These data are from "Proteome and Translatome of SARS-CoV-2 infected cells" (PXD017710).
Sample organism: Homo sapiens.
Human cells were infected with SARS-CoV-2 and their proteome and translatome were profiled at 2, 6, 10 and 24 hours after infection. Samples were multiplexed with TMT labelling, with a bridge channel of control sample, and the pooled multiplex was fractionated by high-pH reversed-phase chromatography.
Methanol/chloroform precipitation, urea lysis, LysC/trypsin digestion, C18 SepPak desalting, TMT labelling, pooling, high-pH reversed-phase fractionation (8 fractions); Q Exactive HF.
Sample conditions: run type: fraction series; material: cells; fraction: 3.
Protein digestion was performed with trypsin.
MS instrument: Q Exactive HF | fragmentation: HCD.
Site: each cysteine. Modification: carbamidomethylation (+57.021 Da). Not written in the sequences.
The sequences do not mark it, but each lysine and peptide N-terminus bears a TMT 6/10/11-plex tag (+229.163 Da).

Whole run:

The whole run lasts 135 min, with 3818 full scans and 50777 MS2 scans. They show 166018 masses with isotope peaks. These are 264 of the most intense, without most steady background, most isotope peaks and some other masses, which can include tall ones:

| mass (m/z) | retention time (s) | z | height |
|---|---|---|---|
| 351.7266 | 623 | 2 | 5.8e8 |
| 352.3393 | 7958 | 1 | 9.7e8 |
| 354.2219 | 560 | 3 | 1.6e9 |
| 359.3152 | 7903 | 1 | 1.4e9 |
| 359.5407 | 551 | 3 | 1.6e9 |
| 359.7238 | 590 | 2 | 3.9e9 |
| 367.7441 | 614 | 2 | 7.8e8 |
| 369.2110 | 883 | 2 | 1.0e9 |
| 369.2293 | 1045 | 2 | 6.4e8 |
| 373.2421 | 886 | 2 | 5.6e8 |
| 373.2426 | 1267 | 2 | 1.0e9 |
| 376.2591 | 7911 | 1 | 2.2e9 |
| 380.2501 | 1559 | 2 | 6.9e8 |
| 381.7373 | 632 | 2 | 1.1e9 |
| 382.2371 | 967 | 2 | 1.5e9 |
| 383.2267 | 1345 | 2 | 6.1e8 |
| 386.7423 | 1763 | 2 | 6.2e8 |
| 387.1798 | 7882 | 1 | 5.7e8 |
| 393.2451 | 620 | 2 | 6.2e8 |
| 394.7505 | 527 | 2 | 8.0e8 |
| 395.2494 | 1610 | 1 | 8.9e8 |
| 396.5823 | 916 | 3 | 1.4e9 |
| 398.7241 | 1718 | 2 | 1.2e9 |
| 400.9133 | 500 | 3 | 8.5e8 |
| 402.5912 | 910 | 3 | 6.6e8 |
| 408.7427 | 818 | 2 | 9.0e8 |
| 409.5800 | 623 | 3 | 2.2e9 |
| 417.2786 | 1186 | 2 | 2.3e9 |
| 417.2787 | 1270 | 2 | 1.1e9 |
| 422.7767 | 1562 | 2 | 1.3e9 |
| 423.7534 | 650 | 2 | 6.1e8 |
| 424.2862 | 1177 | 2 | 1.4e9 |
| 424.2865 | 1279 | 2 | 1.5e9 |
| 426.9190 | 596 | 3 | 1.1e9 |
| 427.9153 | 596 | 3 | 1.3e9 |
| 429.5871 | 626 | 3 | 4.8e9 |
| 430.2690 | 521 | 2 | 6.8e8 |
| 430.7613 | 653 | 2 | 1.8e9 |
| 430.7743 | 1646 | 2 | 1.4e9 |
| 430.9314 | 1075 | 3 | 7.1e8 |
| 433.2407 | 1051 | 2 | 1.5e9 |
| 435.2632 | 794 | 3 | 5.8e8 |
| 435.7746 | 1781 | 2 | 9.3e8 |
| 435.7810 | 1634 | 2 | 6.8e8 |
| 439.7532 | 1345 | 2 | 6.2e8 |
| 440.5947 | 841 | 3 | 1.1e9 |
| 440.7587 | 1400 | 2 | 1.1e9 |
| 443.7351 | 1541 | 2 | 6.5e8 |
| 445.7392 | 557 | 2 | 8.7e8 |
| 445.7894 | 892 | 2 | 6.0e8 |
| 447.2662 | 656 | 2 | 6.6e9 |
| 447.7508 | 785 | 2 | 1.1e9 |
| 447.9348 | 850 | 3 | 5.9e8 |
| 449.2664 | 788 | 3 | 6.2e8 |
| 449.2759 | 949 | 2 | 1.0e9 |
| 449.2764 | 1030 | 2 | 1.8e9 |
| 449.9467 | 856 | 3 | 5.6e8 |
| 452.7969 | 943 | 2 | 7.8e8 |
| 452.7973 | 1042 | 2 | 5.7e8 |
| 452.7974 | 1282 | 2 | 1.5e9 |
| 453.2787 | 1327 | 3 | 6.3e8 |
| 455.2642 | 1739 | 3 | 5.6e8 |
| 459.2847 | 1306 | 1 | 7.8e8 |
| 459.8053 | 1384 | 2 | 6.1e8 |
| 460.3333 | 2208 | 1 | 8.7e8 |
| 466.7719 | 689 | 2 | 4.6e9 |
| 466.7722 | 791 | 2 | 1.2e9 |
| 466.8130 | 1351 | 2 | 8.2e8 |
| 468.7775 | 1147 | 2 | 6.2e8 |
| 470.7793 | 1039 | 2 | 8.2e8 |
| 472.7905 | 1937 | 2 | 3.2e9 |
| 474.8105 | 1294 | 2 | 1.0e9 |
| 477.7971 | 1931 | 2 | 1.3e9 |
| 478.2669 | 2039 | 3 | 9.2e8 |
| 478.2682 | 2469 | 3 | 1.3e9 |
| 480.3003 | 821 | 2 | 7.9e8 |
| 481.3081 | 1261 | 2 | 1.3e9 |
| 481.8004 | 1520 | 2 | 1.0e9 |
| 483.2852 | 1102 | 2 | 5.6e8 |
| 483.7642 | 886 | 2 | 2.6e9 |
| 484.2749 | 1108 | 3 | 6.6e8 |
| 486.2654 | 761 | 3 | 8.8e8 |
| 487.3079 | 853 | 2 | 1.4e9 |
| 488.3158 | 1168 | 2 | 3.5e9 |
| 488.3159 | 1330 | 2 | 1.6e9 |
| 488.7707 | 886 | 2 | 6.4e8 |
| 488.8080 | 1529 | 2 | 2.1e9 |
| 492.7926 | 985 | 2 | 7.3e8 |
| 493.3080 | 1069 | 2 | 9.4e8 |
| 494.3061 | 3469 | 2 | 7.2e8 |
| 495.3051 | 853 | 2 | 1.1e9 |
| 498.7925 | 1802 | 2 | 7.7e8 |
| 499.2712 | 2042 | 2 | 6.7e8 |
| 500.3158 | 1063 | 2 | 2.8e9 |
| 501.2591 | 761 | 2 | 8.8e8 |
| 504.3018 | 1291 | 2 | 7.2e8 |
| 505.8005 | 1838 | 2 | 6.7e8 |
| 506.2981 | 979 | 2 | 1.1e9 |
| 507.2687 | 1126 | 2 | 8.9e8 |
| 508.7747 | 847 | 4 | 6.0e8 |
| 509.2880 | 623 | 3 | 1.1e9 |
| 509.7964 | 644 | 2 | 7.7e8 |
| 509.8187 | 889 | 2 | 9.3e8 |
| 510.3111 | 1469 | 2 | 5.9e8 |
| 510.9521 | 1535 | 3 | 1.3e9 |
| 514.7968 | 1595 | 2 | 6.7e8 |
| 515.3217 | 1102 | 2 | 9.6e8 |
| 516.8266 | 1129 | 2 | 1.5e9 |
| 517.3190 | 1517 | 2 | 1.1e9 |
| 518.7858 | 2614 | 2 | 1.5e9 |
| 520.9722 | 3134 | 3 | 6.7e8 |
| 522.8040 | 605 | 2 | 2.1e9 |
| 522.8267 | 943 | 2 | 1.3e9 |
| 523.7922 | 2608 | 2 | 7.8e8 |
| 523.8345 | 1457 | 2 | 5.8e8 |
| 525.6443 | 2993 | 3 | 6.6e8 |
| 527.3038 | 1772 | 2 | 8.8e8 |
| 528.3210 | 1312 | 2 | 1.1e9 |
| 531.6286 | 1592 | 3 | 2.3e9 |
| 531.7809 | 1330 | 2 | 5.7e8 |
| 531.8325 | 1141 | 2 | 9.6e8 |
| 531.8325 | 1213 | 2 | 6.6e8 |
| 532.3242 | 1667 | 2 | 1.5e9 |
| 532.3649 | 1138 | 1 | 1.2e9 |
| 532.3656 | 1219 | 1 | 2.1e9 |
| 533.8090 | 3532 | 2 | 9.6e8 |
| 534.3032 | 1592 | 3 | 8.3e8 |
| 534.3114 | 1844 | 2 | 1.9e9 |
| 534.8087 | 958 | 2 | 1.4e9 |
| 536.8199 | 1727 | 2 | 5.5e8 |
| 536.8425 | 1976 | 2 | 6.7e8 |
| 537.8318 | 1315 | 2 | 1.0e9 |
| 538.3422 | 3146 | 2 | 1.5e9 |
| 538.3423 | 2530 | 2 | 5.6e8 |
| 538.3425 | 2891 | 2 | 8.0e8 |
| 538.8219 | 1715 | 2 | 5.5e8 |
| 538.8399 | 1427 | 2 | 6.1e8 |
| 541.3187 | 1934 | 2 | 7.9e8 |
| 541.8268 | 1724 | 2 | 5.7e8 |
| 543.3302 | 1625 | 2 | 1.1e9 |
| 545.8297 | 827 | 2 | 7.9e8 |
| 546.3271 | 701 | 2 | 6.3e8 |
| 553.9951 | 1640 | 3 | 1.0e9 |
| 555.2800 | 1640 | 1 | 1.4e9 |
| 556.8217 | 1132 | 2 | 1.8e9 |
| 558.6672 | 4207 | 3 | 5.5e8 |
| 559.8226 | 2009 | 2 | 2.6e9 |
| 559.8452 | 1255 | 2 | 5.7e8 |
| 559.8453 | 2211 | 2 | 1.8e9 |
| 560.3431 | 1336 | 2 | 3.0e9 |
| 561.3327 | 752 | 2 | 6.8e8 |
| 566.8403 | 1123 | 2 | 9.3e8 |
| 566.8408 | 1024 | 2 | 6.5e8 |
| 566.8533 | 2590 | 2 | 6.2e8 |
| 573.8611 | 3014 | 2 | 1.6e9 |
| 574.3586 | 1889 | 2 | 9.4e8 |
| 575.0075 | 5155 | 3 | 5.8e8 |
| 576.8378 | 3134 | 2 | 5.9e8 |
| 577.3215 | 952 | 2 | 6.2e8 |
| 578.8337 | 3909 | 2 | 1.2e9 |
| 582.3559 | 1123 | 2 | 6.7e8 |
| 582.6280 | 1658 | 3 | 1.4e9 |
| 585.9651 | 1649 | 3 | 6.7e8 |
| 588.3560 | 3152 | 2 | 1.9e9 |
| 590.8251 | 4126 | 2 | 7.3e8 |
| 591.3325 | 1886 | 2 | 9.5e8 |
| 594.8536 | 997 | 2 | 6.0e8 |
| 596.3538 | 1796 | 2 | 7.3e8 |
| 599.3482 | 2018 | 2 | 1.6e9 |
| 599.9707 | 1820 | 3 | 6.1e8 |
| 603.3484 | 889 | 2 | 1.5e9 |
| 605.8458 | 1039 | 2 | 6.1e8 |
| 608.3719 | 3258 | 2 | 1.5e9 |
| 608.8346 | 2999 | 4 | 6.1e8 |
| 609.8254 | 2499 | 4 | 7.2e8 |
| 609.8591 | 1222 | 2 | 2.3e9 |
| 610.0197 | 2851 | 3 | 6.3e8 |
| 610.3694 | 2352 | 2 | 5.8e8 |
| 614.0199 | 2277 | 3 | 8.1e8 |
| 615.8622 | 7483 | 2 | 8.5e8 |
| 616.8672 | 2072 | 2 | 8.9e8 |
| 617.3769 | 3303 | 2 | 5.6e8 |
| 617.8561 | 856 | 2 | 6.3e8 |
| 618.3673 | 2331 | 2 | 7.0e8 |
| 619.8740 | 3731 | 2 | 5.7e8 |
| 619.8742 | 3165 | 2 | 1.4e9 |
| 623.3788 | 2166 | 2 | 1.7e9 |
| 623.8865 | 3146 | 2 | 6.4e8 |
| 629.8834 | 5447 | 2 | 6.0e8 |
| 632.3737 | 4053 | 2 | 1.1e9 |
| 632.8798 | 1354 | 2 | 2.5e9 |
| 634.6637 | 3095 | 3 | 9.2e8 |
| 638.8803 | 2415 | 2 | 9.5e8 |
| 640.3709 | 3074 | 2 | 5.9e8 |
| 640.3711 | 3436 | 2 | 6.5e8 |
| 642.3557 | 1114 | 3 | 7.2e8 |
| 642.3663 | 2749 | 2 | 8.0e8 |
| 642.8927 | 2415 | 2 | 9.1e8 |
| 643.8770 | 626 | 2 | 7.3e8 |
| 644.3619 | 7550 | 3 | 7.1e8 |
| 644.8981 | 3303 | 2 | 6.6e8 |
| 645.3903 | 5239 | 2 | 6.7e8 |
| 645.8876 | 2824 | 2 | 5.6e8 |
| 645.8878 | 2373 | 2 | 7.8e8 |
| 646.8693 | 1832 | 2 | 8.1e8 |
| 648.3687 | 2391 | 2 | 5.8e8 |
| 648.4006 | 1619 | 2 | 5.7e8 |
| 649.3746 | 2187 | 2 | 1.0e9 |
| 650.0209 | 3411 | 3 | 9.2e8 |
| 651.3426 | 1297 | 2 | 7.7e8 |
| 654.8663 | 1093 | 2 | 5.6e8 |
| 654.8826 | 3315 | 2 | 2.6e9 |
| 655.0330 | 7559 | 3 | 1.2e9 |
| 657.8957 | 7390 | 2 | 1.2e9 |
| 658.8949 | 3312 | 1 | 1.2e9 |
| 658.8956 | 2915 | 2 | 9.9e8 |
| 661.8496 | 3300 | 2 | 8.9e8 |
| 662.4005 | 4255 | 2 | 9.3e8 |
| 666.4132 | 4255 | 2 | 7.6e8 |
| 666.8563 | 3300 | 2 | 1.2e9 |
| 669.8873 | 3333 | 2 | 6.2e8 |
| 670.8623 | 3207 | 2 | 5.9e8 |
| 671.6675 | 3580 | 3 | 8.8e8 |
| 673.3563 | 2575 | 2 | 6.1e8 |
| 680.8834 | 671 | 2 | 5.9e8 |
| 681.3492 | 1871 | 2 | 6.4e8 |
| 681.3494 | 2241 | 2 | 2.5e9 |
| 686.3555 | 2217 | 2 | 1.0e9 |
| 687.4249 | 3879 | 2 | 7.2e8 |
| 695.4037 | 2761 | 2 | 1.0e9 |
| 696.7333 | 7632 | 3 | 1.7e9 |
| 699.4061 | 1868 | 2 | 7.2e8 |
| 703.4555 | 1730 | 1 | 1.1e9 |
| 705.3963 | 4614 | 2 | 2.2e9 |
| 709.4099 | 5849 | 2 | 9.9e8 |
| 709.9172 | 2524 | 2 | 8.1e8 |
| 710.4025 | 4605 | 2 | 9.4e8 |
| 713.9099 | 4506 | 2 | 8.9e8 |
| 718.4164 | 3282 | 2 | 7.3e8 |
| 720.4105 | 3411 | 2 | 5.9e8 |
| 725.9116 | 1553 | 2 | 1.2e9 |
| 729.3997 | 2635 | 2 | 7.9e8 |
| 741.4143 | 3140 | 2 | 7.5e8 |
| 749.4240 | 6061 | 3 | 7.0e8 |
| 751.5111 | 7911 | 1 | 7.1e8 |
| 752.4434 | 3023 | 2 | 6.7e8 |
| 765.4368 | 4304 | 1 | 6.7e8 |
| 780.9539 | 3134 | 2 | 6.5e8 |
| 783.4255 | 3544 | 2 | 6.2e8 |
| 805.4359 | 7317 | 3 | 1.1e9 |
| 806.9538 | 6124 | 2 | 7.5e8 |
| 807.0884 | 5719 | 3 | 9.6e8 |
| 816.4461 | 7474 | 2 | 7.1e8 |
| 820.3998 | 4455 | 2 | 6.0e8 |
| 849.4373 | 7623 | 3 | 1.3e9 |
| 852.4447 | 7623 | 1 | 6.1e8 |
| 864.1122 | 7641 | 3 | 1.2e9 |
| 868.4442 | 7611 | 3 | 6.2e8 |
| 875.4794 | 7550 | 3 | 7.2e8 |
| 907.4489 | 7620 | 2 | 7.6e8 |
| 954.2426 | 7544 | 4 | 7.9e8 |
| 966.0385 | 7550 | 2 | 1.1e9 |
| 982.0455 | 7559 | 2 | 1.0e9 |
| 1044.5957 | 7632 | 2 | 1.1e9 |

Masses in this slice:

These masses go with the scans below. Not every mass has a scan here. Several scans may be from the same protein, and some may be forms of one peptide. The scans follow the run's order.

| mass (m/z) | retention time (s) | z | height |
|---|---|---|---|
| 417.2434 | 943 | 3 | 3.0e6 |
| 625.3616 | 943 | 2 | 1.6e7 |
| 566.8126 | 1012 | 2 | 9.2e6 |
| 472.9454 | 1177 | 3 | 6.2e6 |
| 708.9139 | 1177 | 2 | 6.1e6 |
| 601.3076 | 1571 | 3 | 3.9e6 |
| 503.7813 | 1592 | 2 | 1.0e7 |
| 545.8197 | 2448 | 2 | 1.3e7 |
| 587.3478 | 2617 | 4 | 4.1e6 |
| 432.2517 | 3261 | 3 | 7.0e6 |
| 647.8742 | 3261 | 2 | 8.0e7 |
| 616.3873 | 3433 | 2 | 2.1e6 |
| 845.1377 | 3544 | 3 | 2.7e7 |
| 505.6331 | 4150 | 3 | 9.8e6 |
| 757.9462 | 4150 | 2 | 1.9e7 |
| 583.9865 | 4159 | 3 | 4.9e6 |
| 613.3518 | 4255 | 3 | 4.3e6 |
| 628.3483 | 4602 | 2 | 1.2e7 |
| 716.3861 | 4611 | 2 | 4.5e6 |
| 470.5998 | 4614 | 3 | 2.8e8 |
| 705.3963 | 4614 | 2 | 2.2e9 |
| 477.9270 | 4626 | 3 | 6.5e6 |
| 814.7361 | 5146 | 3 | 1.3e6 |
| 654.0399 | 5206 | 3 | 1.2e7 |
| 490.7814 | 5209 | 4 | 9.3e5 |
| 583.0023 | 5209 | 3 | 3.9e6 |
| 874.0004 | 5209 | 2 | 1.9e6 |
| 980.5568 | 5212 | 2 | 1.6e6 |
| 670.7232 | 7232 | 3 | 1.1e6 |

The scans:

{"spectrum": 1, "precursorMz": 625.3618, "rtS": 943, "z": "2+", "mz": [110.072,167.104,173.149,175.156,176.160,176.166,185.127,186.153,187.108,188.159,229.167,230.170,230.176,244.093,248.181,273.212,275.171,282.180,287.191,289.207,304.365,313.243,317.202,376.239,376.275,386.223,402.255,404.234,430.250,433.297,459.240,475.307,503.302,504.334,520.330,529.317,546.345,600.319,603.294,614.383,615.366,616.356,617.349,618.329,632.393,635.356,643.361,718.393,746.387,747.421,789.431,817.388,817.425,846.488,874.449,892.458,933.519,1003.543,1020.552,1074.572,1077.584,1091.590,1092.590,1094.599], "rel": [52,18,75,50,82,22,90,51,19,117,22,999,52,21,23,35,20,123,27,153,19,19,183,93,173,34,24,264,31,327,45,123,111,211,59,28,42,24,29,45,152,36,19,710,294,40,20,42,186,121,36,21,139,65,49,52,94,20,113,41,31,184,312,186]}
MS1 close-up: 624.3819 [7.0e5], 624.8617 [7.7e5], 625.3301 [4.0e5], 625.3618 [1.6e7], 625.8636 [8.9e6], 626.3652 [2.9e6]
Peptide: SSVDQAGK, very high, 99%
From: U3 small nucleolar ribonucleoprotein protein MPP10 (MPHOSPH10, O00566)
Fragment matches: 230.170: intact tag, 618.329: b_4, 433.297: y_2, 632.393: y_4, 404.234: b_2, 504.334: y_3, 746.387: b_5, 317.202: b_1, 376.275: y_1, 289.207: a_1, 615.366: y_4-NH3, 817.425: b_6, 475.307: a_3, 747.421: y_5, 503.302: b_3, 933.519: y_7, 376.239: a_2, 846.488: y_6, 874.449: b_7, 614.383: y_4-H2O, 718.393: a_5, 616.356: parent-H2O^2+, 789.431: a_6, 386.223: b_2-H2O, 600.319: b_4-H2O, 244.093: internal DQ, 187.108: internal SV

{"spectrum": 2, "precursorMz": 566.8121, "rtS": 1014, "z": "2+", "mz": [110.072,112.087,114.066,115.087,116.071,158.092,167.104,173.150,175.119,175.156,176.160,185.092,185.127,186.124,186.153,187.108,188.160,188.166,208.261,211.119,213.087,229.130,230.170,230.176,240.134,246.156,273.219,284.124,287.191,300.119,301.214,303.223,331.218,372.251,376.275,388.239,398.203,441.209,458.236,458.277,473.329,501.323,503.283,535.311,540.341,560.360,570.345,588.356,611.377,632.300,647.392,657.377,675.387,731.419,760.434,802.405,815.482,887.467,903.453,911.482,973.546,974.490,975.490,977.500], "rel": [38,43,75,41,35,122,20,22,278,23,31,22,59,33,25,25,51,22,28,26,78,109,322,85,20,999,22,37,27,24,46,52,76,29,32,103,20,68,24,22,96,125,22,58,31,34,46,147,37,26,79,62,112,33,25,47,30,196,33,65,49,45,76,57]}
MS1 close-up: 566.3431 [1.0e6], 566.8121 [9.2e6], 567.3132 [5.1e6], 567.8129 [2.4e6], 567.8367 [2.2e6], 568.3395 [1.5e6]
Peptide: TGLSSPDAR, very high, 99%
From: Nuclear factor of activated T-cells, cytoplasmic 2 (NFATC2, Q13469)
Fragment matches: 246.156: y_2, 230.170: intact tag, 175.119: y_1, 887.467: b_7, 588.356: b_4, 501.323: b_3, 158.092: y_1-NH3, 675.387: b_5, 229.130: y_2-NH3, 388.239: b_2, 473.329: a_3, 647.392: a_5, 213.087: internal PD, 331.218: b_1, 441.209: y_4-NH3, 657.377: b_5-H2O, 303.223: a_1, 802.405: y_8, 570.345: b_4-H2O, 112.087: imm R-NH3, 284.124: internal PDA, 560.360: a_4, 632.300: y_6, 300.119: internal SPD, 458.236: y_4, 185.092: internal SP

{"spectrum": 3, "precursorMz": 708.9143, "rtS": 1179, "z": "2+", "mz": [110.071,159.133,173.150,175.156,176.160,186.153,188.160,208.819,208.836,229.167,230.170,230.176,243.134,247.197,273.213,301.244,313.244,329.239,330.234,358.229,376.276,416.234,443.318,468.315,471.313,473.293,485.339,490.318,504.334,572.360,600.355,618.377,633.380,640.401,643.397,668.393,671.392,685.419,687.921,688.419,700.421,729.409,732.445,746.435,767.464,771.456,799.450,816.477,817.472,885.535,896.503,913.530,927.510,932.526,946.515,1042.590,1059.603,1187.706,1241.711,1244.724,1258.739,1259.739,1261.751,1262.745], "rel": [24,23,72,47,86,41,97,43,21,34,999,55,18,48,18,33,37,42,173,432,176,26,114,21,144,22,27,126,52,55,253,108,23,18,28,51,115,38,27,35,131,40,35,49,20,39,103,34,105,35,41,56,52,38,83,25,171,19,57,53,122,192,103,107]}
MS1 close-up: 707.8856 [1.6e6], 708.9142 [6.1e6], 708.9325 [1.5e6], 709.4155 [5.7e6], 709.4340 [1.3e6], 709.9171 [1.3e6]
Peptide: QIEAQQNK, very high, 99%
From: RNA polymerase II-associated protein 3 (RPAP3, Q9H6T3)
Fragment matches: 230.170: intact tag, 358.229: b_1, 600.355: b_3, 376.276: y_1, 330.234: a_1, 1059.603: y_7, 471.313: b_2, 490.318: y_2, 671.392: b_4, 443.318: a_2, 618.377: y_3, 817.472: y_5, 799.450: b_5, 946.515: y_6, 572.360: a_3, 927.510: b_6, 746.435: y_4, 729.409: y_4-NH3, 771.456: a_5, 643.397: a_4, 473.293: y_2-NH3, 243.134: internal IE

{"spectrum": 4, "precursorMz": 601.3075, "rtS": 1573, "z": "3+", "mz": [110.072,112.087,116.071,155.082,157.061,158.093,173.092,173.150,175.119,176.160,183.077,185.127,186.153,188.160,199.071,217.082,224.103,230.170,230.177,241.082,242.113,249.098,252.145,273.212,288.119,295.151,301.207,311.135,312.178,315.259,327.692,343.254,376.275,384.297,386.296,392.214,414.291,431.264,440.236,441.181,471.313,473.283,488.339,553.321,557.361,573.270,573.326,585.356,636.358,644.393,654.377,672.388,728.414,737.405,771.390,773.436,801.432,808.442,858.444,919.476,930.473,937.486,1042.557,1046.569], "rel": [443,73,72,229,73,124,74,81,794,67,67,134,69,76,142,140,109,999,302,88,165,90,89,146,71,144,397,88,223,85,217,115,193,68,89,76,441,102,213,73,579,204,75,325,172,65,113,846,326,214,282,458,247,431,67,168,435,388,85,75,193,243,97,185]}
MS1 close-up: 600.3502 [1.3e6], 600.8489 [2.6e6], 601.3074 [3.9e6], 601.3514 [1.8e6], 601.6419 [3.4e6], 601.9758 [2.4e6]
Peptide: ALGNSEEATM(ox)LQHR, very high, 99%
From: Utrophin (UTRN, P46939)
Fragment matches: 230.170: intact tag, 585.356: b_4, 175.119: y_1, 471.313: b_3, 672.388: b_5, 110.072: imm H, 414.291: b_2, 801.432: b_6, 737.405: y_6-CH4SO, 301.207: b_1, 808.442: y_7-CH4SO, 636.358: y_5-CH4SO, 553.321: y_4, 654.377: b_5-H2O, 937.486: y_8-CH4SO, 155.082: internal AT-H2O, 312.178: y_2, 644.393: a_5, 440.236: y_3, 930.473: b_7, 557.361: a_4, 773.436: a_6, 273.212: a_1, 295.151: y_2-NH3, 199.071: internal SE-H2O, 217.082: internal SE, 158.093: y_1-NH3, 386.296: a_2, 173.092: internal AT, 112.087: imm R-NH3

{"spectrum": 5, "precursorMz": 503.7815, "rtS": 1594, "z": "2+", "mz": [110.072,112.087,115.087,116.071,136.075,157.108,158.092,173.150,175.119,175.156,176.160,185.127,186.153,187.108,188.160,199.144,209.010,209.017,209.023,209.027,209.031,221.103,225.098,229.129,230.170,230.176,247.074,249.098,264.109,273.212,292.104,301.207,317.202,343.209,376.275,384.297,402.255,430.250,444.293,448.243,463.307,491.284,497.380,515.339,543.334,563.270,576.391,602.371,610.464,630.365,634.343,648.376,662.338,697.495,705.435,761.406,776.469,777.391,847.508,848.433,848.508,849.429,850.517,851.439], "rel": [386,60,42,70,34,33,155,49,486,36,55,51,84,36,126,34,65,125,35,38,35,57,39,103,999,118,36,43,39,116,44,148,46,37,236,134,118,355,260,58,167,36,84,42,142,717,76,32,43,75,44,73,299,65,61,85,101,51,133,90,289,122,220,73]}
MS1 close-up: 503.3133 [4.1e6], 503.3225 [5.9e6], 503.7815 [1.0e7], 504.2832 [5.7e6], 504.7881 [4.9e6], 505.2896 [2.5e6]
Peptide: SMDVVAR, very high, 98%
From: Transmembrane protein 87B (TMEM87B, Q96K49)
Fragment matches: 230.170: intact tag, 563.270: b_3, 175.119: y_1, 662.338: b_4, 444.293: y_4, 158.092: y_1-NH3, 229.129: y_2-NH3, 761.406: b_5, 112.087: imm R-NH3, 448.243: b_2, 317.202: b_1, 634.343: a_4, 157.108: y_1-H2O

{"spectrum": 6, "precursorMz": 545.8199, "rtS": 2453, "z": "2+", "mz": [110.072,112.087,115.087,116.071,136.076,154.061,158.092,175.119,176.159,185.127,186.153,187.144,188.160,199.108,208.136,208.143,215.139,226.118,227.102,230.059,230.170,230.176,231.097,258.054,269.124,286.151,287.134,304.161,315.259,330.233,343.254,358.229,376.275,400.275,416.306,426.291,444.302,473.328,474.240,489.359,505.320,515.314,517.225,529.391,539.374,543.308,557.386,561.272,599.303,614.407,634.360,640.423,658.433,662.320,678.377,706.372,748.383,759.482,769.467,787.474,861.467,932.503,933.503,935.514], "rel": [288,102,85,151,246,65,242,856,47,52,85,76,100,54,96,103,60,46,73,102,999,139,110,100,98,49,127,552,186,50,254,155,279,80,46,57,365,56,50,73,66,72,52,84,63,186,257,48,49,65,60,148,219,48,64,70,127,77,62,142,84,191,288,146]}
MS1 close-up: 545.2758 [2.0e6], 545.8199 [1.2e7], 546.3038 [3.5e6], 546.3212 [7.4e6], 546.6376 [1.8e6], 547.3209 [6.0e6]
Peptide: LTLTEER, very high, 99%
From: Utrophin (UTRN, P46939) (or a close relative)
Fragment matches: 230.170: intact tag, 175.119: y_1, 304.161: y_2, 444.302: b_2, 557.386: b_3, 343.254: b_1, 158.092: y_1-NH3, 658.433: b_4, 315.259: a_1, 640.423: b_4-H2O, 787.474: b_5, 287.134: y_2-NH3, 748.383: y_6, 231.097: internal TE, 112.087: imm R-NH3, 529.391: a_3, 759.482: a_5, 187.144: internal TL-CO, 539.374: b_3-H2O, 769.467: b_5-H2O, 215.139: internal TL, 426.291: b_2-H2O, 517.225: y_4-NH3, 286.151: y_2-H2O, 416.306: a_2

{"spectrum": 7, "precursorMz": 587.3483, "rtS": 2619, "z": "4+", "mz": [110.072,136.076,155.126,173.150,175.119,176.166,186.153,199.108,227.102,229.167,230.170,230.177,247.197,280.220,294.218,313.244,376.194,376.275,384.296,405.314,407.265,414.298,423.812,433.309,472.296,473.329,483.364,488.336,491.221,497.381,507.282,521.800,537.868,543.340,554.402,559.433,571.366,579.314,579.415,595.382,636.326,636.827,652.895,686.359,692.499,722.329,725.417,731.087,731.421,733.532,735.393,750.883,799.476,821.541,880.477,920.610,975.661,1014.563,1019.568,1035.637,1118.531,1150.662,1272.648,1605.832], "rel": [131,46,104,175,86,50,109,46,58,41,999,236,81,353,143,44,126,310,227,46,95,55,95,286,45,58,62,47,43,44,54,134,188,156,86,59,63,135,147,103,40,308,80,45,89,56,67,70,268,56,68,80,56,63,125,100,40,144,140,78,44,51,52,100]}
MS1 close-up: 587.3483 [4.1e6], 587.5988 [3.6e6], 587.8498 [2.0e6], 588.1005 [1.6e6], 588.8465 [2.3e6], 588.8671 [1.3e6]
Peptide: KPENDDDVEIKK, very high, 99%
From: Zinc transporter ZIP6 (SLC39A6, Q13433)
Fragment matches: 230.170: intact tag, 376.275: y_1, 636.827: b_7^2+, 537.868: y_5^2+, 294.218: b_1^2+, 579.314: b_6^2+, 521.800: b_5^2+, 880.477: y_11^2+, 595.382: y_6^2+, 423.812: y_3^2+, 407.265: b_3^2+, 652.895: y_7^2+, 750.883: b_9^2+, 559.433: a_1, 733.532: y_2, 1272.648: b_7, 488.336: y_4^2+, 686.359: b_8^2+, 975.661: y_4

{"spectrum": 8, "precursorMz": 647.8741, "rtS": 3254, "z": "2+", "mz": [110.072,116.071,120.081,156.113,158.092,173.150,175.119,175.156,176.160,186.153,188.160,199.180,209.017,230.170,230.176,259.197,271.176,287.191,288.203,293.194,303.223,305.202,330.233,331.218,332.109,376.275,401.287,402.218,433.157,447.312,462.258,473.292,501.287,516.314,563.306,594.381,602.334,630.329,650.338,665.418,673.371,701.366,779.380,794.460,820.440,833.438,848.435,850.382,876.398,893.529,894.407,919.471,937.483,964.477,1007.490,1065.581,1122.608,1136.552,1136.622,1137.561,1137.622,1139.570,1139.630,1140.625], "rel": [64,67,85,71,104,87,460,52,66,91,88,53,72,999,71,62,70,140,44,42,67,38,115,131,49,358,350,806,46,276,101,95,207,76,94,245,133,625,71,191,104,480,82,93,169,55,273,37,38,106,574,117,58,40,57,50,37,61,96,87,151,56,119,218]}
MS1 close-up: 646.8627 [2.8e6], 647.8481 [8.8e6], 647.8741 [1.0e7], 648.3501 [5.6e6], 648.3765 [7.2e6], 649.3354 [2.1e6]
Peptide: GDVEAFAK, very high, 99%
From: Proteasomal ubiquitin receptor ADRM1 (ADRM1, Q16186)
Fragment matches: 230.170: intact tag, 402.218: b_2, 630.329: b_4, 701.366: b_5, 376.275: y_1, 447.312: y_2, 848.435: b_6, 594.381: y_3, 501.287: b_3, 665.418: y_4, 820.440: a_6, 287.191: b_1, 602.334: a_4, 919.471: b_7, 893.529: y_6, 673.371: a_5, 473.292: a_3, 794.460: y_5, 120.081: imm F, 259.197: a_1
Probably co-isolated: TMTSEDLLR/2 at m/z 647.85, with 175.119: y_1, 288.203: y_2, 401.287: y_3, 462.258: b_2, 516.314: y_4, 563.306: b_3, 650.338: b_4, 779.380: b_5, 833.438: y_7, 894.407: b_6, 964.477: y_8, 1007.490: b_7

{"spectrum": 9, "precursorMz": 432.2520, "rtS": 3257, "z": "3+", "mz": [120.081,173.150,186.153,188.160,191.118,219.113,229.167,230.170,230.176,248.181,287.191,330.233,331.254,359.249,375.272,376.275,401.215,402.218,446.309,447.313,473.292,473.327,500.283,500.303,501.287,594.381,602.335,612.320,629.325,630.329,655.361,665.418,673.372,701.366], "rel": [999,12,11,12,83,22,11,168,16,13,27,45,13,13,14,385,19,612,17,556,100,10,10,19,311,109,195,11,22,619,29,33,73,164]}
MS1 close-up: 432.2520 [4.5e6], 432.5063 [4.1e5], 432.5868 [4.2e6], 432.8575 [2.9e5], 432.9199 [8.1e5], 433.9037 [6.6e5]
Same neutral mass as scan 8, at another charge and at about the same time. Recurring here: scan 8's b_2, b_3, b_4, b_5, y_1, y_2, y_3 and y_4.
Peptide: GDVEAFAK, very high, 99%
From: Proteasomal ubiquitin receptor ADRM1 (ADRM1, Q16186)
Fragment matches: 120.081: imm F, 630.329: b_4, 402.218: b_2, 447.313: y_2, 376.275: y_1, 501.287: b_3, 602.335: a_4, 230.170: intact tag, 701.366: b_5, 594.381: y_3, 473.292: a_3, 191.118: internal AF-CO, 673.372: a_5, 665.418: y_4, 287.191: b_1, 219.113: internal AF, 359.249: y_1-NH3, 612.320: b_4-H2O

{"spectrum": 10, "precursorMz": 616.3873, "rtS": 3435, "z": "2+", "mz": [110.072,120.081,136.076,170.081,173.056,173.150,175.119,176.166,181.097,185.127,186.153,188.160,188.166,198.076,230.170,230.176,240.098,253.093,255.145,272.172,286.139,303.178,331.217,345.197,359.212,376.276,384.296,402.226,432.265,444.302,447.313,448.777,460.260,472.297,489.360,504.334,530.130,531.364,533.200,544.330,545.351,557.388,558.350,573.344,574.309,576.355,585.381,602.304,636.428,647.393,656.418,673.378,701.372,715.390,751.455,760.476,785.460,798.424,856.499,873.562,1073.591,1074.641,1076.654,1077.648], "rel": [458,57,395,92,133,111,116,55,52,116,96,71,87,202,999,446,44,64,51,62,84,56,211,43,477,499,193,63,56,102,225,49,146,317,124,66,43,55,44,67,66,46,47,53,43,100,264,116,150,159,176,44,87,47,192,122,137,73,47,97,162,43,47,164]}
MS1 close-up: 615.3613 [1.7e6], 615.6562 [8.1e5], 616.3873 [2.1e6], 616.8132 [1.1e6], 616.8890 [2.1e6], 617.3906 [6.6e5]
Peptide: ELIAEAK, high, 85% / ELLAEAK, very low, 10%
From: Utrophin (UTRN, P46939) (or a close relative)
Fragment matches (best match): 230.170: intact tag, 376.276: y_1, 359.212: b_1, 472.297: b_2, 585.381: b_3, 447.313: y_2, 331.217: a_1, 656.418: b_4, 647.393: y_4, 785.460: b_5, 760.476: y_5, 444.302: a_2, 576.355: y_3, 873.562: y_6, 856.499: b_6, 558.350: y_3-H2O, 557.388: a_3

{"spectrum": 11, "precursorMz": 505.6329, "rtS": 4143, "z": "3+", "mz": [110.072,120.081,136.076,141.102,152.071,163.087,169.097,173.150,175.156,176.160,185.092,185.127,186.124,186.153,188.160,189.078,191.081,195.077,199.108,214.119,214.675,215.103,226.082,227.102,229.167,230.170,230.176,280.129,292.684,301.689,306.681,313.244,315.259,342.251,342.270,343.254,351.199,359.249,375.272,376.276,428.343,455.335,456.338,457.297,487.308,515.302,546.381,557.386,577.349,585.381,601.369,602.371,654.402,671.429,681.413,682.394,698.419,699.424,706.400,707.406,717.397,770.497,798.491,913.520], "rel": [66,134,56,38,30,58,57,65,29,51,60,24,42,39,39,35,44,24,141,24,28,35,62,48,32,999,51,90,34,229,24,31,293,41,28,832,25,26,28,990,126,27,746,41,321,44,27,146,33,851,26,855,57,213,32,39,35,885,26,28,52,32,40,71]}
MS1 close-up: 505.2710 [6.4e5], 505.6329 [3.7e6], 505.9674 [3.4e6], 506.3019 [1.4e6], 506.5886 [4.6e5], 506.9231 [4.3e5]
Peptide: LIENVDPEK, very high, 99%
From: Gamma-soluble NSF attachment protein (NAPG, Q99747)
Fragment matches: 230.170: intact tag, 376.276: y_1, 699.424: b_4, 602.371: y_3, 585.381: b_3, 343.254: b_1, 456.338: b_2, 487.308: y_2-H2O, 315.259: a_1, 301.689: y_3^2+, 671.429: a_4, 557.386: a_3, 199.108: internal PE-CO, 428.343: a_2, 913.520: b_6, 717.397: y_4, 227.102: internal PE, 186.124: internal NV-CO, 798.491: b_5, 682.394: b_4-NH3, 215.103: internal VD, 292.684: y_3-H2O^2+, 770.497: a_5, 681.413: b_4-H2O, 359.249: y_1-NH3, 214.119: internal NV

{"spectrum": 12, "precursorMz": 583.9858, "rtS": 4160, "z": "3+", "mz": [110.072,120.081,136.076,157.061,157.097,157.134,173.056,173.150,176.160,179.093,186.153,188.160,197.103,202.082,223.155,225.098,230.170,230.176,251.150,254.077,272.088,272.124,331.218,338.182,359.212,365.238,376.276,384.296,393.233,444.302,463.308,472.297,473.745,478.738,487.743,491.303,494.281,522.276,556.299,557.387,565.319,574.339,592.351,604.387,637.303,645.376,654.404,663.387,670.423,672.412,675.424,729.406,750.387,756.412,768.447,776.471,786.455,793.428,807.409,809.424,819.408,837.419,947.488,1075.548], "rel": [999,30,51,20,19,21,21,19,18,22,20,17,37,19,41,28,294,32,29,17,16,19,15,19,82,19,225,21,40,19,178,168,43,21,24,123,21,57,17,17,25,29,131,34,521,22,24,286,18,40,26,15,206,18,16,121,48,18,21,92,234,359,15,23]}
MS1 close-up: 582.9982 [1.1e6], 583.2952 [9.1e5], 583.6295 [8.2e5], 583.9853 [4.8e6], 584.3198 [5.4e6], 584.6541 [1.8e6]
Peptide: YEDLSHLAESK, very high, 99%
From: Utrophin (UTRN, P46939)
Fragment matches: 110.072: imm H, 637.303: b_3, 837.419: b_5, 230.170: intact tag, 663.387: y_4, 819.408: b_5-H2O, 376.276: y_1, 750.387: b_4, 463.308: y_2, 592.351: y_3, 776.471: y_5, 809.424: a_5, 522.276: b_2, 136.076: imm Y, 223.155: y_2-H2O^2+, 393.233: b_1, 197.103: internal SH-CO, 574.339: y_3-H2O, 251.150: internal HL, 225.098: internal SH, 487.743: b_6^2+, 645.376: y_4-H2O, 494.281: a_2, 478.738: b_6-H2O^2+, 338.182: internal LSH, 365.238: a_1

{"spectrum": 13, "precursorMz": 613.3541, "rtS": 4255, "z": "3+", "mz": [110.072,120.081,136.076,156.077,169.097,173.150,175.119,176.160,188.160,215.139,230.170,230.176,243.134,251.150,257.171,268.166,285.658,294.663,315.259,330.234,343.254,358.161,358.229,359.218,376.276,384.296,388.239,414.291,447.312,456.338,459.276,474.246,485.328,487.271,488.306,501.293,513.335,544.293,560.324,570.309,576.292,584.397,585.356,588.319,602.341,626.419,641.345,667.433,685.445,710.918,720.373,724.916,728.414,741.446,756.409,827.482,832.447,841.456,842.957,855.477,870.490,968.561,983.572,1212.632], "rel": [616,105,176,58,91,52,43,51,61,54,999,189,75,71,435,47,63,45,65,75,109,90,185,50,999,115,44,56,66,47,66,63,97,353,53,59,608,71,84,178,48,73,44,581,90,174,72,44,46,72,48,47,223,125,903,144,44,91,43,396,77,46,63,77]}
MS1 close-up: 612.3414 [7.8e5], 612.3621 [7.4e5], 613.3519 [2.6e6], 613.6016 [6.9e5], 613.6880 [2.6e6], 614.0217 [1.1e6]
Peptide: QETPAVLEDLHK, very high, 99%
From: Polyamine-transporting ATPase 13A3 (ATP13A3, Q9H7F0)
Fragment matches: 230.170: intact tag, 376.276: y_1, 756.409: b_5, 110.072: imm H, 513.335: y_2, 588.319: b_3, 257.171: y_2^2+, 855.477: b_6, 487.271: b_2, 728.414: a_5, 358.229: b_1, 570.309: b_3-H2O, 626.419: y_3, 827.482: a_6, 741.446: y_4, 169.097: internal PA, 358.161: internal LED, 560.324: a_3, 870.490: y_5, 1212.632: b_9, 330.234: a_1, 243.134: internal LE, 251.150: internal LH, 459.276: a_2, 983.572: y_6, 215.139: internal LE-CO, 268.166: internal PAV, 968.561: b_7

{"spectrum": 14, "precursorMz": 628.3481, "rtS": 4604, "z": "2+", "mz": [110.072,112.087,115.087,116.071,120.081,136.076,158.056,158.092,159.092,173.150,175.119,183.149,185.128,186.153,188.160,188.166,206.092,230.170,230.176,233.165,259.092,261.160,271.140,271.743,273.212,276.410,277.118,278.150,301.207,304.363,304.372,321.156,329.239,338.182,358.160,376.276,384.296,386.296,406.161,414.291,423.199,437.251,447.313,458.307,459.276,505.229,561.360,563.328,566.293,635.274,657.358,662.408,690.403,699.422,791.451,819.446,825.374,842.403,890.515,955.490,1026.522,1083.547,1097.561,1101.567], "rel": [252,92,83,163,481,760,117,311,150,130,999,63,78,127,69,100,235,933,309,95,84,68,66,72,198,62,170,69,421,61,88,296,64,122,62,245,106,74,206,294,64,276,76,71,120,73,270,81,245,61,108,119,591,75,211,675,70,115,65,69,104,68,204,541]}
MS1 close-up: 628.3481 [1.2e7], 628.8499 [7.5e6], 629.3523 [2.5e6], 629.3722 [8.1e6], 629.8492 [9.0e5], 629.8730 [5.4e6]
Peptide: AIFEEVYR, very high, 99%
From: WD repeat-containing protein 76 (WDR76, Q9H967)
Fragment matches: 175.119: y_1, 230.170: intact tag, 136.076: imm Y, 819.446: b_5, 690.403: b_4, 120.081: imm F, 301.207: b_1, 158.092: y_1-NH3, 321.156: y_2-NH3, 414.291: b_2, 437.251: y_3, 561.360: b_3, 566.293: y_4, 791.451: a_5, 406.161: internal FEE, 273.212: a_1, 277.118: internal FE, 338.182: y_2, 662.408: a_4, 842.403: y_6, 233.165: internal IF-CO, 112.087: imm R-NH3, 259.092: internal EE, 386.296: a_2, 505.229: internal FEEV, 825.374: y_6-NH3, 955.490: y_7, 261.160: internal IF, 358.160: internal EEV

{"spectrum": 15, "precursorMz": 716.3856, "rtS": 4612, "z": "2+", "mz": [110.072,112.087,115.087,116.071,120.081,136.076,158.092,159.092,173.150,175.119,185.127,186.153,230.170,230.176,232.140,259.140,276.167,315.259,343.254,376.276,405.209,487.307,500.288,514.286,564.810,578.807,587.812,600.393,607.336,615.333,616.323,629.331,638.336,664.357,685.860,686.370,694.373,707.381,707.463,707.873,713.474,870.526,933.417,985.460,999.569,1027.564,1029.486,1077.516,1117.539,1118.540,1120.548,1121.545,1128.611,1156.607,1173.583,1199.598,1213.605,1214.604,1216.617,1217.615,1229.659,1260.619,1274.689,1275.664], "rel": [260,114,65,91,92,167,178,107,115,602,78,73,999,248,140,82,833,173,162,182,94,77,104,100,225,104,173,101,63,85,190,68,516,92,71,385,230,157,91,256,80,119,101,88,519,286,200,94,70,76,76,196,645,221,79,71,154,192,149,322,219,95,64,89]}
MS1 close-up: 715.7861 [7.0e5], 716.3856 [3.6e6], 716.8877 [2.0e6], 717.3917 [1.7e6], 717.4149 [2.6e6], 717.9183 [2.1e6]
Peptide: ISGLIYEETR plus a sodium ion in place of a proton (+21.982 Da), site not determined, high, 90%
From: Histone H4 (H4C1, P62805)
Fragment matches: 230.170: intact tag, 276.167: y_2, 1128.611: a_8, 175.119: y_1, 999.569: a_7, 1027.564: b_7, 707.873: parent-NH3^2+, 1156.607: b_8, 158.092: y_1-NH3, 315.259: a_1, 136.076: imm Y, 343.254: b_1, 707.381: parent-H2O^2+, 112.087: imm R-NH3, 600.393: b_4, 405.209: y_3, 985.460: y_8-NH3, 259.140: y_2-NH3, 713.474: b_5, 487.307: b_3

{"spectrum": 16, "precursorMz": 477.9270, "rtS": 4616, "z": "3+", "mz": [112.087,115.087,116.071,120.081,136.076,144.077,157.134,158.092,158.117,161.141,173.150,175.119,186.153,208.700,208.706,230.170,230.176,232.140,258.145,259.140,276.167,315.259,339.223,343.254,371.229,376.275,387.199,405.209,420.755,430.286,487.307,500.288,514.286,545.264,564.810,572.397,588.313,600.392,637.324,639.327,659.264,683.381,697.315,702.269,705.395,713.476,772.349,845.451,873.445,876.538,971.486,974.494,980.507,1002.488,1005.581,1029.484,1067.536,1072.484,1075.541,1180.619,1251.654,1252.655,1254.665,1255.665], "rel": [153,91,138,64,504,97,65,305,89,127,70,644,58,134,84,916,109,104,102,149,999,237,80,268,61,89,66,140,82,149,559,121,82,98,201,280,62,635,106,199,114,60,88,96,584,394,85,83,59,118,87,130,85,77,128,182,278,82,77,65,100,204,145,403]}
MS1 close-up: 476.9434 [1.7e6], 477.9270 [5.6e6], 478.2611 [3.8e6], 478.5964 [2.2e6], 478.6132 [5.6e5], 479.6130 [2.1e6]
Same neutral mass as scan 15, in a different charge state and at about the same time. The peaks in common include that scan's b_1, b_3, b_4, b_5, y_1, y_2 and y_3.
Peptide: ISGLIYEETR with a sodium ion in place of a proton (+21.982 Da) (unlocalised), high, 90%
From: Histone H4 (H4C1, P62805)
Fragment matches: 276.167: y_2, 230.170: intact tag, 175.119: y_1, 600.392: b_4, 487.307: b_3, 136.076: imm Y, 713.476: b_5, 158.092: y_1-NH3, 572.397: a_4, 343.254: b_1, 315.259: a_1, 112.087: imm R-NH3, 430.286: b_2, 259.140: y_2-NH3, 405.209: y_3, 876.538: b_6, 258.145: internal SGL, 545.264: y_9^2+, 702.269: y_5-NH3, 1072.484: y_9-NH3, 1002.488: y_8, 387.199: y_3-H2O, 371.229: internal SGLI

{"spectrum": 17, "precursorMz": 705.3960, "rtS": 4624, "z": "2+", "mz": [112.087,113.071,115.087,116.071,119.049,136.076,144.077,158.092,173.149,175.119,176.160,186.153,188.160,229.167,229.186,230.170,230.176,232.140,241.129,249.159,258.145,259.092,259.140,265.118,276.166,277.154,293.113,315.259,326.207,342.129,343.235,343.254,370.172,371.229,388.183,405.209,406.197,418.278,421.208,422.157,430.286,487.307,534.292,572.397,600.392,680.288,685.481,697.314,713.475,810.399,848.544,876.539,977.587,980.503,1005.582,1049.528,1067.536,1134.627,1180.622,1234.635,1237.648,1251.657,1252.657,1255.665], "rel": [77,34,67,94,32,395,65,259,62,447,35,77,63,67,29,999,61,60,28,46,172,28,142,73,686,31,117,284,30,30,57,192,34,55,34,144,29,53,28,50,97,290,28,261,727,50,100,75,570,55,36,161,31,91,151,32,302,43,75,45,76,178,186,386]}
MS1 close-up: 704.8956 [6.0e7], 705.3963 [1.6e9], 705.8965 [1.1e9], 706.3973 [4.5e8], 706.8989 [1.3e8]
Relative to scan 15, the neutral mass is about 21.98 Da lighter. Shared peaks include that scan's b_1, b_3, b_4, b_5, y_1, y_2 and y_3. Shifted by that mass: scan 15's b_7 to 1005.582, b_8 to 1134.627.
Peptide: ISGLIYEETR, very high, 99%
From: Histone H4 (H4C1, P62805)
Fragment matches: 230.170: intact tag, 600.392: b_4, 276.166: y_2, 713.475: b_5, 175.119: y_1, 136.076: imm Y, 1067.536: y_9, 487.307: b_3, 315.259: a_1, 572.397: a_4, 158.092: y_1-NH3, 343.254: b_1, 258.145: internal SGL, 876.539: b_6, 1005.582: b_7, 405.209: y_3, 259.140: y_2-NH3, 293.113: internal YE, 685.481: a_5, 430.286: b_2, 980.503: y_8, 112.087: imm R-NH3, 697.314: y_5, 265.118: internal YE-CO, 371.229: internal SGLI, 810.399: y_6, 680.288: y_5-NH3, 422.157: internal YEE, 249.159: internal IY-CO, 1134.627: b_8, 848.544: a_6, 388.183: y_3-NH3, 1049.528: y_9-H2O, 277.154: internal IY, 977.587: a_7, 406.197: internal IYE, 259.092: internal EE

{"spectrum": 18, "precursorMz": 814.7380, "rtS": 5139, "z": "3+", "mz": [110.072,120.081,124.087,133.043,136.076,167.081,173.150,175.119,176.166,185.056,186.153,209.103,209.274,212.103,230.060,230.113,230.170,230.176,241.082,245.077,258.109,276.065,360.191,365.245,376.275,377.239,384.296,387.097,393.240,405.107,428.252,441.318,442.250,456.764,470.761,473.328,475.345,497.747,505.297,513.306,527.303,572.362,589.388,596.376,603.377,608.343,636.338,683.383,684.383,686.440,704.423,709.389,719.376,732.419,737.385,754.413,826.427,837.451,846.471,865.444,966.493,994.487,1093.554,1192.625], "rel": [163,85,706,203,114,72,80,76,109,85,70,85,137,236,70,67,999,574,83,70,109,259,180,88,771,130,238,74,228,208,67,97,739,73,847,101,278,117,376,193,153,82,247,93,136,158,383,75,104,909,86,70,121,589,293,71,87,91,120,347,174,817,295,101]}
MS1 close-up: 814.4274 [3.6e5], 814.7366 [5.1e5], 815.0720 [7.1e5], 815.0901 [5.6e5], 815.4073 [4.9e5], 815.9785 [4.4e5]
Peptide: FQMTQEVVCDECPNVK, very high, 99%
From: DnaJ homolog subfamily B member 11 (DNAJB11, Q9UBS4)
Fragment matches: 230.170: intact tag, 686.440: y_4, 994.487: b_6, 376.275: y_1, 636.338: b_3, 505.297: b_2, 865.444: b_5, 1093.554: b_7, 737.385: b_4, 475.345: y_2, 589.388: y_3, 405.107: internal CDE, 133.043: imm C(cam), 966.493: a_6, 608.343: a_3, 377.239: b_1, 719.376: b_4-H2O, 846.471: y_5, 1192.625: b_8, 837.451: a_5, 120.081: imm F, 572.362: y_3-NH3, 387.097: internal CDE-H2O, 709.389: a_4

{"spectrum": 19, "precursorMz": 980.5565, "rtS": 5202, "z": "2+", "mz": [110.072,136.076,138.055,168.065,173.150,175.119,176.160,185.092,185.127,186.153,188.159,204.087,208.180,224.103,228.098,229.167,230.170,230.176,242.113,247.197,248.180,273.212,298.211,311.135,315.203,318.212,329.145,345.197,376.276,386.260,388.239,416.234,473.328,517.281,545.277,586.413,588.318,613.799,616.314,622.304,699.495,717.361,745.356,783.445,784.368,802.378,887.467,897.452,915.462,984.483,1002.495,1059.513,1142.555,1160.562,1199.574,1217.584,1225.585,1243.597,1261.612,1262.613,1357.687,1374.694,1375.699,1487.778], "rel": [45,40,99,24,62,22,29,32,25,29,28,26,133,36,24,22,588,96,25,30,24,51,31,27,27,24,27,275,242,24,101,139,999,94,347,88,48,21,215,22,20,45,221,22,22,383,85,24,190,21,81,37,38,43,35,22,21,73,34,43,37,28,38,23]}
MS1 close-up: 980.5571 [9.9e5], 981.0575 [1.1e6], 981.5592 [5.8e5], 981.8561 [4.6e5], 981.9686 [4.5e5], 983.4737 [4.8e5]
Peptide: DAEAEGLSGTTLLPK, very high, 99%
From: Prenylated Rab acceptor protein 1 (RABAC1, Q9UI14)
Fragment matches: 473.328: y_2, 230.170: intact tag, 802.378: b_6, 545.277: b_3, 345.197: b_1, 376.276: y_1, 745.356: b_5, 616.314: b_4, 915.462: b_7, 416.234: b_2, 388.239: a_2, 517.281: a_3, 586.413: y_3, 887.467: a_7, 1002.495: b_8, 1243.597: b_11-H2O, 588.318: a_4, 717.361: a_5, 1262.613: b_11 isotope, 1160.562: b_10, 1142.555: b_10-H2O, 1375.699: b_12 isotope, 1059.513: b_9, 1261.612: b_11, 1374.694: b_12, 897.452: b_7-H2O, 1487.778: b_13, 784.368: b_6-H2O, 984.483: b_8-H2O, 699.495: y_4

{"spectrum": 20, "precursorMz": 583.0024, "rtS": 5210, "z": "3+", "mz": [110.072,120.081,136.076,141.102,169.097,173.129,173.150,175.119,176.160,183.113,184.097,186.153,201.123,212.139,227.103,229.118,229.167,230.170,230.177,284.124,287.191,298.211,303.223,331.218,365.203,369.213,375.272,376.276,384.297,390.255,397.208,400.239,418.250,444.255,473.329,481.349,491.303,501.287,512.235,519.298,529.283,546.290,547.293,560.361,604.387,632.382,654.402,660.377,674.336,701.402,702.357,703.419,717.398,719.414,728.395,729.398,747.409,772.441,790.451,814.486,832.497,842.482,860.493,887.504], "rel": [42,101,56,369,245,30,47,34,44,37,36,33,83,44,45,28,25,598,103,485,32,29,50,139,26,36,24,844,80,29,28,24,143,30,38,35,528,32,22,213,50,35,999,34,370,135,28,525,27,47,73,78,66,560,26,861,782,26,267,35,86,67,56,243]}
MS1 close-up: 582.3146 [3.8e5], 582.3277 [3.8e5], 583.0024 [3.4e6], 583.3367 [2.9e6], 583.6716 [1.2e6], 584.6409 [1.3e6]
Peptide: TSEISIPADLDK, very high, 99%
From: Utrophin (UTRN, P46939)
Fragment matches: 547.293: b_3, 729.398: b_5-H2O, 376.276: y_1, 747.409: b_5, 230.170: intact tag, 719.414: y_4, 491.303: y_2, 660.377: b_4, 284.124: internal PAD, 604.387: y_3, 141.102: internal PA-CO, 790.451: y_5, 169.097: internal PA, 887.504: y_6, 519.298: a_3, 418.250: b_2, 331.218: b_1, 632.382: a_4, 832.497: a_6, 201.123: internal IS, 842.482: b_6-H2O, 860.493: b_6, 303.223: a_1, 529.283: b_3-H2O, 701.402: y_4-H2O, 183.113: internal IS-H2O, 369.213: internal SIPA, 444.255: y_6^2+, 173.129: internal IS-CO, 390.255: a_2, 229.118: internal DL, 397.208: internal IPAD, 772.441: y_5-H2O, 400.239: b_2-H2O, 512.235: internal PADLD

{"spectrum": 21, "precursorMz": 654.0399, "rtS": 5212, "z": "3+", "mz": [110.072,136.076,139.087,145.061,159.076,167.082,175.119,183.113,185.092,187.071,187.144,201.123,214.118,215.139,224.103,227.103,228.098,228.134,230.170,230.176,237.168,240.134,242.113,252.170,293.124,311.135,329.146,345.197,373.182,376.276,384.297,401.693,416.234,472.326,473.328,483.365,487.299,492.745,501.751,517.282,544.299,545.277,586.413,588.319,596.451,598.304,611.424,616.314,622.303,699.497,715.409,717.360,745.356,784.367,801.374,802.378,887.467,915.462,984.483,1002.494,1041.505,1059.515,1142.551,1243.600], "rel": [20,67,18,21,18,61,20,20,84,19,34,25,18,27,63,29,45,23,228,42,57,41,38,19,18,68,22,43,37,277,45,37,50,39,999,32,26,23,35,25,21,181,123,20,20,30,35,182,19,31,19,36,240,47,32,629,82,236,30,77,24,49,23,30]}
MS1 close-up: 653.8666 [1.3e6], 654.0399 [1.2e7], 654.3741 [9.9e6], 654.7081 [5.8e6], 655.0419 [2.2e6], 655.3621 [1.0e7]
The same neutral mass as scan 19, at another charge and at about the same time. The peaks in common include that scan's b_6, b_7, b_8, b_9, y_1, y_2, y_3 and y_4.
Peptide: DAEAEGLSGTTLLPK, very high, 99%
From: Prenylated Rab acceptor protein 1 (RABAC1, Q9UI14)
Fragment matches: 473.328: y_2, 802.378: b_6, 376.276: y_1, 745.356: b_5, 915.462: b_7, 230.170: intact tag, 616.314: b_4, 545.277: b_3, 586.413: y_3, 887.467: a_7, 1002.494: b_8, 237.168: y_2^2+, 416.234: b_2, 1059.515: b_9, 784.367: b_6-H2O, 345.197: b_1, 717.360: a_5, 187.144: internal TL-CO, 699.497: y_4, 1243.600: b_11-H2O, 598.304: b_4-H2O, 984.483: b_8-H2O, 215.139: internal TL, 517.282: a_3, 201.123: internal LS, 1041.505: b_9-H2O, 1142.551: b_10-H2O, 145.061: internal SG, 183.113: internal LS-H2O, 588.319: a_4, 187.071: internal EG, 159.076: internal GT

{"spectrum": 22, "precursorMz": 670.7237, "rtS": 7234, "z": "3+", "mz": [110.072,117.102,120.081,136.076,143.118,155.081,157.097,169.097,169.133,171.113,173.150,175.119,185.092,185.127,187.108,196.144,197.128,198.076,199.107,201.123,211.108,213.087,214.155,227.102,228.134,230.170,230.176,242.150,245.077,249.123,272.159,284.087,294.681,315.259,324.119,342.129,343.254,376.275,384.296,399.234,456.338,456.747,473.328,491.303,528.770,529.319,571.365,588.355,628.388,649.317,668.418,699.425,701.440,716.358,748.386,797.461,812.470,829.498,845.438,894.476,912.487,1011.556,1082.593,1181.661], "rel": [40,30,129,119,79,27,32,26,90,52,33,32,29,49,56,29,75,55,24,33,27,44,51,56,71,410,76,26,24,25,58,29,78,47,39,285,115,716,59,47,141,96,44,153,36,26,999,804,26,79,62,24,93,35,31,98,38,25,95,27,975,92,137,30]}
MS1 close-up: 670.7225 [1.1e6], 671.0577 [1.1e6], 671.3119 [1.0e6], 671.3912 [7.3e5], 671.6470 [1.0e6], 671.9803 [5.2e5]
Peptide: LLDPEDVAVQLPDK, very high, 99%
From: Utrophin (UTRN, P46939)
Fragment matches: 571.365: b_3, 912.487: b_6, 588.355: y_3, 376.275: y_1, 230.170: intact tag, 342.129: internal DPE, 491.303: y_2, 456.338: b_2, 1082.593: b_8, 343.254: b_1, 797.461: b_5, 701.440: y_4, 1011.556: b_7, 143.118: internal VA-CO, 294.681: y_3^2+, 228.134: internal VQ, 668.418: b_4, 227.102: internal PE, 171.113: internal VA, 214.155: internal QL-CO, 315.259: a_1, 213.087: internal DP, 324.119: internal DPE-H2O, 812.470: y_5-NH3, 1181.661: b_9, 185.092: internal DP-CO, 894.476: b_6-H2O, 242.150: internal QL, 829.498: y_5, 245.077: internal ED, 199.107: internal PE-CO

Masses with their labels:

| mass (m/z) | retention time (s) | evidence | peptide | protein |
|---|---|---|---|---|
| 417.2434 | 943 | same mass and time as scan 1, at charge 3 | SSVDQAGK | MPHOSPH10 |
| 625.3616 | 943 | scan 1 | SSVDQAGK | MPHOSPH10 |
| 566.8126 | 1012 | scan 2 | TGLSSPDAR | NFATC2 |
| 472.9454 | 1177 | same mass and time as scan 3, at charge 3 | QIEAQQNK | RPAP3 |
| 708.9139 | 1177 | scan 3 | QIEAQQNK | RPAP3 |
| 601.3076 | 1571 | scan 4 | ALGNSEEATM(ox)LQHR | UTRN |
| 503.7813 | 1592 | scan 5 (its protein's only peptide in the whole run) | SMDVVAR | TMEM87B (rests on one peptide) |
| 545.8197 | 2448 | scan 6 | LTLTEER | UTRN (or a close relative) |
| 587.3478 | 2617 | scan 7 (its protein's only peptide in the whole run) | KPENDDDVEIKK | SLC39A6 (rests on one peptide) |
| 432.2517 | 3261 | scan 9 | GDVEAFAK | ADRM1 |
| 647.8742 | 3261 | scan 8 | GDVEAFAK | ADRM1 |
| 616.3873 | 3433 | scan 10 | ELIAEAK | UTRN (or a close relative) |
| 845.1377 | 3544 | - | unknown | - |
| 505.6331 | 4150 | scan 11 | LIENVDPEK | NAPG |
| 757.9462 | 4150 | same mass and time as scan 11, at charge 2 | LIENVDPEK | NAPG |
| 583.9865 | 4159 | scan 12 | YEDLSHLAESK | UTRN |
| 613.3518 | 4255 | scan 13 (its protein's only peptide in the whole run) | QETPAVLEDLHK | ATP13A3 (rests on one peptide) |
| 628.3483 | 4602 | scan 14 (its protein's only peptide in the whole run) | AIFEEVYR | WDR76 (rests on one peptide) |
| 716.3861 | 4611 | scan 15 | ISGLIYEETR with a sodium ion in place of a proton (+21.982 Da) (unlocalised) | H4C1 |
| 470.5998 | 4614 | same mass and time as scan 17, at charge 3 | ISGLIYEETR | H4C1 |
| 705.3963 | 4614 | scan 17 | ISGLIYEETR | H4C1 |
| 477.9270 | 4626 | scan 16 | ISGLIYEETR + a sodium ion in place of a proton (+21.982 Da) (site open) | H4C1 |
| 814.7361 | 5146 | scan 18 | FQMTQEVVCDECPNVK | DNAJB11 |
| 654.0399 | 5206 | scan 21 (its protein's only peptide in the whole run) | DAEAEGLSGTTLLPK | RABAC1 (rests on one peptide) |
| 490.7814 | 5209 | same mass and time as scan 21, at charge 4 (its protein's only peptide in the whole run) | DAEAEGLSGTTLLPK | RABAC1 (rests on one peptide) |
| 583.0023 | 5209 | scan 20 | TSEISIPADLDK | UTRN |
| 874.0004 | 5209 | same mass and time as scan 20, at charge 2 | TSEISIPADLDK | UTRN |
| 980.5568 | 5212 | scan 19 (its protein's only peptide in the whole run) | DAEAEGLSGTTLLPK | RABAC1 (rests on one peptide) |
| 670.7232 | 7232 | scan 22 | LLDPEDVAVQLPDK | UTRN |

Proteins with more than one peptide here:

- Scans 4, 6, 10, 12, 20 and 22: 6 peptides of Utrophin (UTRN, P46939). These scans cover residues 227-240, 434-440, 1318-1328, 2222-2233, 2519-2532 and 3313-3319 of its 3433 residues. 2 of the peptides could also come from a close relative.